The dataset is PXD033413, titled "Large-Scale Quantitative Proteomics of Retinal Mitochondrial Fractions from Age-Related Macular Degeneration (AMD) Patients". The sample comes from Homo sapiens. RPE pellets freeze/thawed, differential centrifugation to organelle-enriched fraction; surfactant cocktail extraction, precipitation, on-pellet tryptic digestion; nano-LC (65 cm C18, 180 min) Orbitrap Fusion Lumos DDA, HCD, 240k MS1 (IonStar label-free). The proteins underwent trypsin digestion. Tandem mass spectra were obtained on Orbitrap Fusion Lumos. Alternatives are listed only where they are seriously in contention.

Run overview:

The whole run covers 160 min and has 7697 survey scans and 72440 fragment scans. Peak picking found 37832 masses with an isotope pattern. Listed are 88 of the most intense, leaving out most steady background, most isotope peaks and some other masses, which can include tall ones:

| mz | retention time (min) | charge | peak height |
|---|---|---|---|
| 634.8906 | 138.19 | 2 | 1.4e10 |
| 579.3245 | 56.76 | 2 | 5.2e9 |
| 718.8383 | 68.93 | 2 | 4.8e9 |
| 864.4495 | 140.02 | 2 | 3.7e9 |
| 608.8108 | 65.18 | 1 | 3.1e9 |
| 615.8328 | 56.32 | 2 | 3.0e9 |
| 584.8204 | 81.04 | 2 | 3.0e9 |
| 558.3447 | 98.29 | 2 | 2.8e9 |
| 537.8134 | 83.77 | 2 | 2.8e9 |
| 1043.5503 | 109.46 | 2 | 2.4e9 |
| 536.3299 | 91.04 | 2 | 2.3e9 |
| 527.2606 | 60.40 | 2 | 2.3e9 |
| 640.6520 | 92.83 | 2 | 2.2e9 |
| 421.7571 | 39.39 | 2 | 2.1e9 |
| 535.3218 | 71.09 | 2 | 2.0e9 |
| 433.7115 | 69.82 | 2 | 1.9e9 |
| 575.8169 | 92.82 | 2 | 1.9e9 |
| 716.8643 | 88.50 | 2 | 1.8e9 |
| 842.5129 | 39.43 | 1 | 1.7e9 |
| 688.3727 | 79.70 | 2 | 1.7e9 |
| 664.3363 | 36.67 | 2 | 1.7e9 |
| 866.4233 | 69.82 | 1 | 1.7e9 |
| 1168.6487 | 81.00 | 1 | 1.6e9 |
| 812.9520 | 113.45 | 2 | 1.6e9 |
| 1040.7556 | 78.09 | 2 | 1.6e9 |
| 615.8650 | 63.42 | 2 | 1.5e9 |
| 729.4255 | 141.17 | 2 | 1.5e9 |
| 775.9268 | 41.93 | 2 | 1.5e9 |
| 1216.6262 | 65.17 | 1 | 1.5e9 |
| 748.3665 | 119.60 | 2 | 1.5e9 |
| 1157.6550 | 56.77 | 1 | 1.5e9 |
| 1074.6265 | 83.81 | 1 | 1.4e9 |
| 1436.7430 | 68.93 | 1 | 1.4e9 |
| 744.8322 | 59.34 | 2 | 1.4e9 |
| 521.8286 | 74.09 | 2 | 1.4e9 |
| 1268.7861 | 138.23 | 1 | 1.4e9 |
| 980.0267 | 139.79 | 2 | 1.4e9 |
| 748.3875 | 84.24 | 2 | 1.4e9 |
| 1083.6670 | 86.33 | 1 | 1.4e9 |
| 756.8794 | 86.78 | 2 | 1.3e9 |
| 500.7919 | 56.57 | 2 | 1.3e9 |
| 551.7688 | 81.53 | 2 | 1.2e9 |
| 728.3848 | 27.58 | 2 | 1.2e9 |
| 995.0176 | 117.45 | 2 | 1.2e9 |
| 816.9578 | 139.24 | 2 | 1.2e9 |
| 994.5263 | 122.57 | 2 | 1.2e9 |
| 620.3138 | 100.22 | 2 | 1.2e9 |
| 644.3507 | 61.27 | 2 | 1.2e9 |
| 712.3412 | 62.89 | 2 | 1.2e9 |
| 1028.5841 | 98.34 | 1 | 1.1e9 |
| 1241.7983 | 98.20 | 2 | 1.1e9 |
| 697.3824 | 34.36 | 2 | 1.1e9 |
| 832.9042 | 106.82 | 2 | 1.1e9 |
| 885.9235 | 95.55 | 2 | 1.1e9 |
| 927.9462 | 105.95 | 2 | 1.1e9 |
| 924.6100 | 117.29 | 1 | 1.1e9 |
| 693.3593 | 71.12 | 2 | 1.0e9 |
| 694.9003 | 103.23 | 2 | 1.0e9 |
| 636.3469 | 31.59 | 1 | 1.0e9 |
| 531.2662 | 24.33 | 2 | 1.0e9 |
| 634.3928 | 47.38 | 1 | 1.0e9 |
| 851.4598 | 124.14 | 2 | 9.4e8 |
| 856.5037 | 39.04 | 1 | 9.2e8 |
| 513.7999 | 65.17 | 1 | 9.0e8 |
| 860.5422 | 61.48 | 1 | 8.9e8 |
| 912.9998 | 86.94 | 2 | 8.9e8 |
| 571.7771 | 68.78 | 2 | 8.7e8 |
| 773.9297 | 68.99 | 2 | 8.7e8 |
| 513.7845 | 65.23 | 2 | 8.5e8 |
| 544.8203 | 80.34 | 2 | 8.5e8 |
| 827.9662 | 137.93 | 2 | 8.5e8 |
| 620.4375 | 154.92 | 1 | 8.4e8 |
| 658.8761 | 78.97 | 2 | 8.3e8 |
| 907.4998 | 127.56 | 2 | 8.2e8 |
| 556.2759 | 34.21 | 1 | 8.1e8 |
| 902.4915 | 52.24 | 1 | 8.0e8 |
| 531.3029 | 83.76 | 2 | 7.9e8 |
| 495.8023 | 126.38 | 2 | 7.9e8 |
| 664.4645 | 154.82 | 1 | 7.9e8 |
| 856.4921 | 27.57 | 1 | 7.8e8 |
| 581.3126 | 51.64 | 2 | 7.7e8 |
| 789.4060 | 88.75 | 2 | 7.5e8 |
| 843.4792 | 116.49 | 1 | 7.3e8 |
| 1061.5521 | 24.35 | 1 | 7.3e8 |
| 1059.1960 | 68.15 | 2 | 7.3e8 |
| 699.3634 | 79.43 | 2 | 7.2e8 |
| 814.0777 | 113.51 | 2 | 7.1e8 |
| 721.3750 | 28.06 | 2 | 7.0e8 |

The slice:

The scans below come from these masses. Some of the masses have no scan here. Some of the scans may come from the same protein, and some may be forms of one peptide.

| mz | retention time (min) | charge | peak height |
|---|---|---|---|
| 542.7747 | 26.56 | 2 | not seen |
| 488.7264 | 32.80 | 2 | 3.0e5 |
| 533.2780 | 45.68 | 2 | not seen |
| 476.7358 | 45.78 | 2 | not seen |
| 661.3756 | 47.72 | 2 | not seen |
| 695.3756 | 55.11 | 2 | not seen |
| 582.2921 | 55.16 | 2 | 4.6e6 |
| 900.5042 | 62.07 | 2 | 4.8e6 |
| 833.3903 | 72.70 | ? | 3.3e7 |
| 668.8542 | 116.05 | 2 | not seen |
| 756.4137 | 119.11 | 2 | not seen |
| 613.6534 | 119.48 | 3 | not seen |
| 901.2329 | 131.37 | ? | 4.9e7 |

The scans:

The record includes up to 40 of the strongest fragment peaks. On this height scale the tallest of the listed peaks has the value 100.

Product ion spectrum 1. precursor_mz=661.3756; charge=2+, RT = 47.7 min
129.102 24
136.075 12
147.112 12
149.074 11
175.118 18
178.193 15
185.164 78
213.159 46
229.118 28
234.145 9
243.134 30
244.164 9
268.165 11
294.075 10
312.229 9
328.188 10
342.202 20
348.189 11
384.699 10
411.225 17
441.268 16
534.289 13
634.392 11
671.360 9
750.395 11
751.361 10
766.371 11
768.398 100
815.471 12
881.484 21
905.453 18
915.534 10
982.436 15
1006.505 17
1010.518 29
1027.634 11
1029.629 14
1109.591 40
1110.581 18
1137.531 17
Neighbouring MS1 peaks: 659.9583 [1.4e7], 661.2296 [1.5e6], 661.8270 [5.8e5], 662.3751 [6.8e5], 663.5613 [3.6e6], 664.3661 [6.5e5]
Suggested sequence: IVVELPHSVNSK [99%]
Source protein: Prostaglandin reductase 3 (PTGR3, Q8N4Q0)
Fragment assignments:
129.102 24 y1-H2O
136.075 12 ?
147.112 12 y1
149.074 11 ?
175.118 18 ?
178.193 15 ?
185.164 78 a2
213.159 46 b2
229.118 28 int(VE)
234.145 9 y2
243.134 30 int(EL)
244.164 9 ?
268.165 11 ?
294.075 10 ?
312.229 9 b3
328.188 10 int(VVE)
342.202 20 int(VEL)
348.189 11 y3
384.699 10 y7++
411.225 17 ?
441.268 16 b4
534.289 13 y5
634.392 11 ?
671.360 9 y6
750.395 11 y7-H2O
751.361 10 y7-NH3
766.371 11 ?
768.398 100 y7
815.471 12 ?
881.484 21 y8
905.453 18 ?
915.534 10 ?
982.436 15 ?
1006.505 17 ?
1010.518 29 y9
1027.634 11 ?
1029.629 14 ?
1109.591 40 y10
1110.581 18 ?
1137.531 17 ?

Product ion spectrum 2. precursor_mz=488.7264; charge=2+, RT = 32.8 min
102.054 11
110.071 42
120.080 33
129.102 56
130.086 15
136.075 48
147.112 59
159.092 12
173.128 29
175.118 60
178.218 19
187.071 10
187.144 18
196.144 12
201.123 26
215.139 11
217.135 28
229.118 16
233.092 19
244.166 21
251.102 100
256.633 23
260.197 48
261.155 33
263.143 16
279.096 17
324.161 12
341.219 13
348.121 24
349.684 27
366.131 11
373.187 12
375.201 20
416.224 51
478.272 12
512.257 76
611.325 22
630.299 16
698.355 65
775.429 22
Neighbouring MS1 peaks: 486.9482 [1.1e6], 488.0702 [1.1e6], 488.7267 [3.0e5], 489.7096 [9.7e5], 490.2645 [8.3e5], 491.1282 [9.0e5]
Suggested sequence: DYSVHAER [98%]
Source protein: Protein canopy homolog 4 (CNPY4, Q8N129)
Fragment assignments:
102.054 11 immonium E
110.071 42 immonium H
120.080 33 ?
129.102 56 ?
130.086 15 ?
136.075 48 immonium Y
147.112 59 ?
159.092 12 ?
173.128 29 ?
175.118 60 y1
178.218 19 ?
187.071 10 ?
187.144 18 ?
196.144 12 ?
201.123 26 ?
215.139 11 ?
217.135 28 ?
229.118 16 ?
233.092 19 ?
244.166 21 ?
251.102 100 a2
256.633 23 y4++
260.197 48 ?
261.155 33 ?
263.143 16 ?
279.096 17 b2
324.161 12 ?
341.219 13 ?
348.121 24 b3-H2O
349.684 27 y6++
366.131 11 b3
373.187 12 ?
375.201 20 y3
416.224 51 ?
478.272 12 ?
512.257 76 y4
611.325 22 y5
630.299 16 ?
698.355 65 y6
775.429 22 ?

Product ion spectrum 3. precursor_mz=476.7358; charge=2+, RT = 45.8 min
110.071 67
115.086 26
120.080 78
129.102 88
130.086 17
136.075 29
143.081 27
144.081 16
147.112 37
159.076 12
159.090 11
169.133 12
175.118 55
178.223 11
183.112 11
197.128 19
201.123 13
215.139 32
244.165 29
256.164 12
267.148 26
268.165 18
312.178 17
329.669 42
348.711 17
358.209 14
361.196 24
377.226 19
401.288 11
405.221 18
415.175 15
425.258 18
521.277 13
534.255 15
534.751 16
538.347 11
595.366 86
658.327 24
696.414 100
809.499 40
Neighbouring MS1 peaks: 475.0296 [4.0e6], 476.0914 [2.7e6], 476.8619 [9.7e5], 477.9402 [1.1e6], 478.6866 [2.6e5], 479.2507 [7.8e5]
Suggested sequence: FFHYNPK [99%]
Source protein: Insulin receptor (INSR, P06213)
Fragment assignments:
110.071 67 immonium H
115.086 26 ?
120.080 78 immonium F
129.102 88 y1-H2O
130.086 17 y1-NH3
136.075 29 immonium Y
143.081 27 ?
144.081 16 ?
147.112 37 y1
159.076 12 ?
159.090 11 ?
169.133 12 ?
175.118 55 ?
178.223 11 ?
183.112 11 ?
197.128 19 ?
201.123 13 ?
215.139 32 ?
244.165 29 y2
256.164 12 ?
267.148 26 a2
268.165 18 ?
312.178 17 ?
329.669 42 y5++
348.711 17 ?
358.209 14 y3
361.196 24 ?
377.226 19 ?
401.288 11 ?
405.221 18 ?
415.175 15 int(HYN)
425.258 18 ?
521.277 13 y4
534.255 15 ?
534.751 16 ?
538.347 11 ?
595.366 86 ?
658.327 24 y5
696.414 100 ?
809.499 40 ?

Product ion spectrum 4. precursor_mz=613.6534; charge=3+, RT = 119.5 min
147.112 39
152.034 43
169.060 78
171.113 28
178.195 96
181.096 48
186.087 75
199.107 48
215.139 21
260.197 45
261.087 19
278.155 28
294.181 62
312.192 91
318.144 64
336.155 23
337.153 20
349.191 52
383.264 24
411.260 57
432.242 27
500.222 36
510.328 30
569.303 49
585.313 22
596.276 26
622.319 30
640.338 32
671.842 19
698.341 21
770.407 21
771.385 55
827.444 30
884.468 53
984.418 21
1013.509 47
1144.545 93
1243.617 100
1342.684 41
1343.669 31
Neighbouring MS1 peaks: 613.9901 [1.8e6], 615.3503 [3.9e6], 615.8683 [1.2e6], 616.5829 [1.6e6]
Suggested sequence: GQPTLVVMELMAHGDLK [99%]
Source protein: Insulin receptor (INSR, P06213)
Fragment assignments:
147.112 39 y1
152.034 43 ?
169.060 78 b2-NH3
171.113 28 int(PT-CO)
178.195 96 ?
181.096 48 int(PT-H2O)
186.087 75 b2
199.107 48 int(PT)
215.139 21 int(TL)
260.197 45 y2
261.087 19 ?
278.155 28 ?
294.181 62 int(PTL-H2O)
312.192 91 int(PTL)
318.144 64 ?
336.155 23 ?
337.153 20 ?
349.191 52 ?
383.264 24 ?
411.260 57 int(PTLV)
432.242 27 y4
500.222 36 ?
510.328 30 int(PTLVV)
569.303 49 y5
585.313 22 ?
596.276 26 ?
622.319 30 y11++
640.338 32 y6
671.842 19 y12++
698.341 21 ?
770.407 21 y14-NH3++
771.385 55 y7
827.444 30 y15++
884.468 53 y8
984.418 21 ?
1013.509 47 y9
1144.545 93 y10
1243.617 100 y11
1342.684 41 y12
1343.669 31 ?

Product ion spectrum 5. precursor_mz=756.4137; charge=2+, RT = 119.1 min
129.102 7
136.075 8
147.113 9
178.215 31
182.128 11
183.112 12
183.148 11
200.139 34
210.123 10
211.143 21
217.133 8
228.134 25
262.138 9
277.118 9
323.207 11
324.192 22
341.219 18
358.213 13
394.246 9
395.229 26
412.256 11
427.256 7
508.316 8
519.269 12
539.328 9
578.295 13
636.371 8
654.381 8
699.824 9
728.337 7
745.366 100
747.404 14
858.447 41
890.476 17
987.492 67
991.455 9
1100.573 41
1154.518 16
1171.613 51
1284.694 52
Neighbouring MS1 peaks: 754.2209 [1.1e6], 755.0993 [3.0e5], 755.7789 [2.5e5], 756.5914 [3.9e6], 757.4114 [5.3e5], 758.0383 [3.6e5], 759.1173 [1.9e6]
Suggested sequence: QVLALELPEALC[Carbamidomethyl]R [99%]
Source protein: Peptide deformylase, mitochondrial (PDF, Q9HBH1)
Fragment assignments:
129.102 7 ?
136.075 8 ?
147.113 9 ?
178.215 31 ?
182.128 11 ?
183.112 12 ?
183.148 11 int(LP-CO)
200.139 34 a2
210.123 10 b2-H2O
211.143 21 int(LP)
217.133 8 ?
228.134 25 b2
262.138 9 ?
277.118 9 ?
323.207 11 b3-H2O
324.192 22 b3-NH3
341.219 18 b3
358.213 13 ?
394.246 9 b4-H2O
395.229 26 b4-NH3
412.256 11 b4
427.256 7 int(LALE)
508.316 8 b5-NH3
519.269 12 y4
539.328 9 ?
578.295 13 ?
636.371 8 b6-H2O
654.381 8 b6
699.824 9 ?
728.337 7 y6-NH3
745.366 100 y6
747.404 14 p-H2O++
858.447 41 y7
890.476 17 ?
987.492 67 y8
991.455 9 ?
1100.573 41 y9
1154.518 16 ?
1171.613 51 y10
1284.694 52 y11

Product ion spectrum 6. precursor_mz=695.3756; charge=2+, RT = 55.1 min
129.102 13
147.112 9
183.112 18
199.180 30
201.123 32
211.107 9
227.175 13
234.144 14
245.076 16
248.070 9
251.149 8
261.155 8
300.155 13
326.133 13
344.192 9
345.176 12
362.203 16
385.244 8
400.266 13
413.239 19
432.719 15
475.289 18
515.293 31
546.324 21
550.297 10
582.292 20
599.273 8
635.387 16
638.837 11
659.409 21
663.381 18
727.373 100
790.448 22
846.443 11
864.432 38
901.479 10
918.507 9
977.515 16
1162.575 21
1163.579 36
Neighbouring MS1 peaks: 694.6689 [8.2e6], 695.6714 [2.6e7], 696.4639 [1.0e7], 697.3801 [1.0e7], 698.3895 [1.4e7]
Suggested sequence: IIGELHPDDRPK [99%]
Source protein: Cytochrome b5 (CYB5A, P00167)
Fragment assignments:
129.102 13 y1-H2O
147.112 9 y1
183.112 18 ?
199.180 30 a2
201.123 32 ?
211.107 9 ?
227.175 13 b2
234.144 14 ?
245.076 16 ?
248.070 9 ?
251.149 8 int(LH)
261.155 8 ?
300.155 13 int(IGE)
326.133 13 ?
344.192 9 ?
345.176 12 ?
362.203 16 ?
385.244 8 a4
400.266 13 y3
413.239 19 b4
432.719 15 y7++
475.289 18 ?
515.293 31 y4
546.324 21 ?
550.297 10 ?
582.292 20 y10++
599.273 8 ?
635.387 16 a6
638.837 11 y11++
659.409 21 ?
663.381 18 b6
727.373 100 y6
790.448 22 ?
846.443 11 ?
864.432 38 y7
901.479 10 ?
918.507 9 ?
977.515 16 y8
1162.575 21 ?
1163.579 36 y10

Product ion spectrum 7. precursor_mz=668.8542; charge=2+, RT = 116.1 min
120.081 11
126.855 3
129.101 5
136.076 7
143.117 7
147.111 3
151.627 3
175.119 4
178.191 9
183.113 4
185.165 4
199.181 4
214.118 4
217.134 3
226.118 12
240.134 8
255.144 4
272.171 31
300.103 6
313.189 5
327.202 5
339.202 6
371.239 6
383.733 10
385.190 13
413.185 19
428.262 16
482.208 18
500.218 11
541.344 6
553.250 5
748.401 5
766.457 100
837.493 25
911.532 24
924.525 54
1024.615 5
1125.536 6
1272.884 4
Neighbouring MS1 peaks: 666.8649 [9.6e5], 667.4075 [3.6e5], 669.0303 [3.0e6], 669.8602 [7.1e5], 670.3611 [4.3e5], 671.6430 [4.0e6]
Suggested sequence: C[Pyro-carbamidomethyl]VGLSAPQLGVPR [70%]
Source protein: Peptide deformylase, mitochondrial (PDF, Q9HBH1), if the peptide is right
Fragment assignments:
120.081 11 ?
126.855 3 ?
129.101 5 ?
136.076 7 ?
143.117 7 ?
147.111 3 ?
151.627 3 ?
175.119 4 y1
178.191 9 ?
183.113 4 ?
185.165 4 ?
199.181 4 ?
214.118 4 ?
217.134 3 ?
226.118 12 int(PQ)
240.134 8 ?
255.144 4 y2-NH3
272.171 31 y2
300.103 6 b3
313.189 5 ?
327.202 5 ?
339.202 6 int(PQL)
371.239 6 y3
383.733 10 y7++
385.190 13 a4
413.185 19 b4
428.262 16 y4
482.208 18 b5-H2O
500.218 11 b5
541.344 6 y5
553.250 5 b6-H2O
748.401 5 ?
766.457 100 y7
837.493 25 y8
911.532 24 ?
924.525 54 y9
1024.615 5 ?
1125.536 6 ?
1272.884 4 ?

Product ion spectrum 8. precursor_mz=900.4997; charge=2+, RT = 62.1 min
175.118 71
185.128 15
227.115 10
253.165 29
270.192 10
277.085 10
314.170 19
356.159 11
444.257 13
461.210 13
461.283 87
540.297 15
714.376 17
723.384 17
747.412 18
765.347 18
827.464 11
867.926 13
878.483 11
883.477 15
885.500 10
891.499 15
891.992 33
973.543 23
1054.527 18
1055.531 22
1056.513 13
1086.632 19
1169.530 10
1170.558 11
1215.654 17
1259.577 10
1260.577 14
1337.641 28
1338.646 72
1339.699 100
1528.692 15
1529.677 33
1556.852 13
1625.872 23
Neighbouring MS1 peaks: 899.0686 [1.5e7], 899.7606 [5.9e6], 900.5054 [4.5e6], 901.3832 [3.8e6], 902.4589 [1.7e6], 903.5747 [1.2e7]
Suggested sequence: SREVLELGQVLDTGKR [90%]
Source protein: Protein canopy homolog 4 (CNPY4, Q8N129)
Fragment assignments:
175.118 71 y1
185.128 15 ?
227.115 10 b2-NH3
253.165 29 ?
270.192 10 ?
277.085 10 ?
314.170 19 ?
356.159 11 b3-NH3
444.257 13 y4-NH3
461.210 13 ?
461.283 87 y4
540.297 15 ?
714.376 17 b6
723.384 17 ?
747.412 18 ?
765.347 18 ?
827.464 11 b7
867.926 13 ?
878.483 11 ?
883.477 15 ?
885.500 10 ?
891.499 15 p-H2O++
891.992 33 p-NH3++
973.543 23 y9
1054.527 18 ?
1055.531 22 ?
1056.513 13 ?
1086.632 19 y10
1169.530 10 ?
1170.558 11 ?
1215.654 17 y11
1259.577 10 ?
1260.577 14 ?
1337.641 28 ?
1338.646 72 ?
1339.699 100 b12
1528.692 15 ?
1529.677 33 ?
1556.852 13 y14
1625.872 23 b15

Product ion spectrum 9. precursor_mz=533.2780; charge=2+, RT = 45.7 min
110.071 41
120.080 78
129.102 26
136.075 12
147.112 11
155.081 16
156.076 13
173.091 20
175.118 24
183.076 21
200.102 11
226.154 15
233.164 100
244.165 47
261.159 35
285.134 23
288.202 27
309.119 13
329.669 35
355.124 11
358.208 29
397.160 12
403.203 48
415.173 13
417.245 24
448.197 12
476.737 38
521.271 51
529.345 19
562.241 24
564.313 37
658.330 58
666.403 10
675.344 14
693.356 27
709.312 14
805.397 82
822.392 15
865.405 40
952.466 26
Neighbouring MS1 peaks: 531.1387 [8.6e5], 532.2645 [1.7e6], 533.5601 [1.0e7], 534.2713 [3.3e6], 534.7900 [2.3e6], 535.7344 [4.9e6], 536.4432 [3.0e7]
Against scan 3, this peptide measures about 113.08 Da heavier. The peaks in common include scan 3's y1, y2, y3, y4, y5 and y5++.
Suggested sequence: LFFHYNPK [99%]
Source protein: Insulin receptor (INSR, P06213)
Fragment assignments:
110.071 41 immonium H
120.080 78 immonium F
129.102 26 y1-H2O
136.075 12 immonium Y
147.112 11 y1
155.081 16 ?
156.076 13 ?
173.091 20 ?
175.118 24 ?
183.076 21 ?
200.102 11 ?
226.154 15 y2-H2O
233.164 100 a2
244.165 47 y2
261.159 35 b2
285.134 23 int(FH)
288.202 27 ?
309.119 13 ?
329.669 35 y5++
355.124 11 ?
358.208 29 y3
397.160 12 ?
403.203 48 y6++
415.173 13 int(HYN)
417.245 24 ?
448.197 12 int(FHY)
476.737 38 y7++
521.271 51 y4
529.345 19 ?
562.241 24 int(FHYN)
564.313 37 ?
658.330 58 y5
666.403 10 ?
675.344 14 ?
693.356 27 ?
709.312 14 ?
805.397 82 y6
822.392 15 b6
865.405 40 ?
952.466 26 y7
Probable co-eluting peptide: EAGDEFELR [z=2] - y1 175.118, y2 288.202, y3 417.245, y4 564.313, y5 693.356, y7 865.405

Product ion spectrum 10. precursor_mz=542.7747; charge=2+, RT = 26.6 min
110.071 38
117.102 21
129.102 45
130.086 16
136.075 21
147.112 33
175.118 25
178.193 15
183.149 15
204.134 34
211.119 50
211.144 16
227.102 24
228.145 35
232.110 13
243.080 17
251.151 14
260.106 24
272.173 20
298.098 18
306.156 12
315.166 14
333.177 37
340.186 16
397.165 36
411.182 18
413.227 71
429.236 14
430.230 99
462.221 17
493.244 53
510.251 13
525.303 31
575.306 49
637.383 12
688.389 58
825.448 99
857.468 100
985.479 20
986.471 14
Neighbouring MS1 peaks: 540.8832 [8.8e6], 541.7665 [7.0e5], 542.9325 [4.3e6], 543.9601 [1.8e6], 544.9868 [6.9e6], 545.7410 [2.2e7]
Suggested sequence: VC[Carbamidomethyl]HLLEGEK [99%]
Source protein: Insulin receptor (INSR, P06213)
Fragment assignments:
110.071 38 immonium H
117.102 21 ?
129.102 45 y1-H2O
130.086 16 y1-NH3
136.075 21 ?
147.112 33 y1
175.118 25 ?
178.193 15 ?
183.149 15 ?
204.134 34 ?
211.119 50 ?
211.144 16 ?
227.102 24 ?
228.145 35 ?
232.110 13 a2
243.080 17 ?
251.151 14 int(HL)
260.106 24 b2
272.173 20 ?
298.098 18 int(C[Carbamidomethyl]H)
306.156 12 ?
315.166 14 y3-H2O
333.177 37 y3
340.186 16 ?
397.165 36 b3
411.182 18 int(C[Carbamidomethyl]HL)
413.227 71 y7++
429.236 14 ?
430.230 99 ?
462.221 17 y4
493.244 53 y8++
510.251 13 b4
525.303 31 ?
575.306 49 y5
637.383 12 ?
688.389 58 y6
825.448 99 y7
857.468 100 ?
985.479 20 y8
986.471 14 ?

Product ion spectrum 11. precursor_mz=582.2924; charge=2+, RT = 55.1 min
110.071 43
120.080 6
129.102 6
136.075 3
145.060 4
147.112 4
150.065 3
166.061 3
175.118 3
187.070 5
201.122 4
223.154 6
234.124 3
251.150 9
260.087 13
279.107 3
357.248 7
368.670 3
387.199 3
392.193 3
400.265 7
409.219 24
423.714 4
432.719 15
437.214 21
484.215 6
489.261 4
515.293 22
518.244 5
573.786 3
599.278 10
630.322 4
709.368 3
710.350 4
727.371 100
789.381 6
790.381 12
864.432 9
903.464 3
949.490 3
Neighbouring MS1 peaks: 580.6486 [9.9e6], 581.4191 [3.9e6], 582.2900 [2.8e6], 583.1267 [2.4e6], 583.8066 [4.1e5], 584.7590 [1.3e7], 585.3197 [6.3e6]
Compared with scan 6, this peptide measures about 226.17 Da lighter. Recurring here: that scan's y1, y3, y4, y6, y7 and y7++. Shifted by that mass: that scan's b4 to 187.070 (b2 here), b6 to 437.214 (b4 here).
Suggested sequence: GELHPDDRPK [99%]
Source protein: Cytochrome b5 (CYB5A, P00167)
Fragment assignments:
110.071 43 immonium H
120.080 6 ?
129.102 6 y1-H2O
136.075 3 ?
145.060 4 ?
147.112 4 y1
150.065 3 ?
166.061 3 ?
175.118 3 ?
187.070 5 b2
201.122 4 ?
223.154 6 int(LH-CO)
234.124 3 ?
251.150 9 int(LH)
260.087 13 ?
279.107 3 ?
357.248 7 ?
368.670 3 ?
387.199 3 ?
392.193 3 ?
400.265 7 y3
409.219 24 a4
423.714 4 y7-H2O++
432.719 15 y7++
437.214 21 b4
484.215 6 int(PDDR)
489.261 4 y8++
515.293 22 y4
518.244 5 ?
573.786 3 ?
599.278 10 ?
630.322 4 y5
709.368 3 y6-H2O
710.350 4 y6-NH3
727.371 100 y6
789.381 6 ?
790.381 12 ?
864.432 9 y7
903.464 3 ?
949.490 3 ?

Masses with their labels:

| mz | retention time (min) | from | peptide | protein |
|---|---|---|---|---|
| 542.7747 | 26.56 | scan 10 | VC[Carbamidomethyl]HLLEGEK | INSR |
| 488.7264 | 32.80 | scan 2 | DYSVHAER | CNPY4 |
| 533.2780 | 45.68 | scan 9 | LFFHYNPK | INSR |
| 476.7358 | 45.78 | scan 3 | FFHYNPK | INSR |
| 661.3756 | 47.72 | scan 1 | IVVELPHSVNSK | PTGR3 |
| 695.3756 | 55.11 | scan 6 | IIGELHPDDRPK | CYB5A |
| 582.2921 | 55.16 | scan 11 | GELHPDDRPK | CYB5A |
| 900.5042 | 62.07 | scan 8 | SREVLELGQVLDTGKR | CNPY4 |
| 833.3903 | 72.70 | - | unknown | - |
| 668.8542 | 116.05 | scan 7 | C[Pyro-carbamidomethyl]VGLSAPQLGVPR (uncertain) | PDF, if the peptide is right |
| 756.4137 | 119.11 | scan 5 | QVLALELPEALC[Carbamidomethyl]R | PDF |
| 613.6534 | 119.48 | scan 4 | GQPTLVVMELMAHGDLK | INSR |
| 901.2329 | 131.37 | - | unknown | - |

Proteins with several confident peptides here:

- Scans 2 and 8: 2 peptides of Protein canopy homolog 4 (CNPY4, Q8N129). These scans cover residues 58-73 and 99-106 of its 248 residues.
- Scans 3, 4, 9 and 10: 4 peptides of Insulin receptor (INSR, P06213). These scans cover residues 338-346, 453-460 and 1096-1112 of its 1382 residues.
- Scans 6 and 11: 2 peptides of Cytochrome b5 (CYB5A, P00167). These scans cover residues 80-91 of its 134 residues.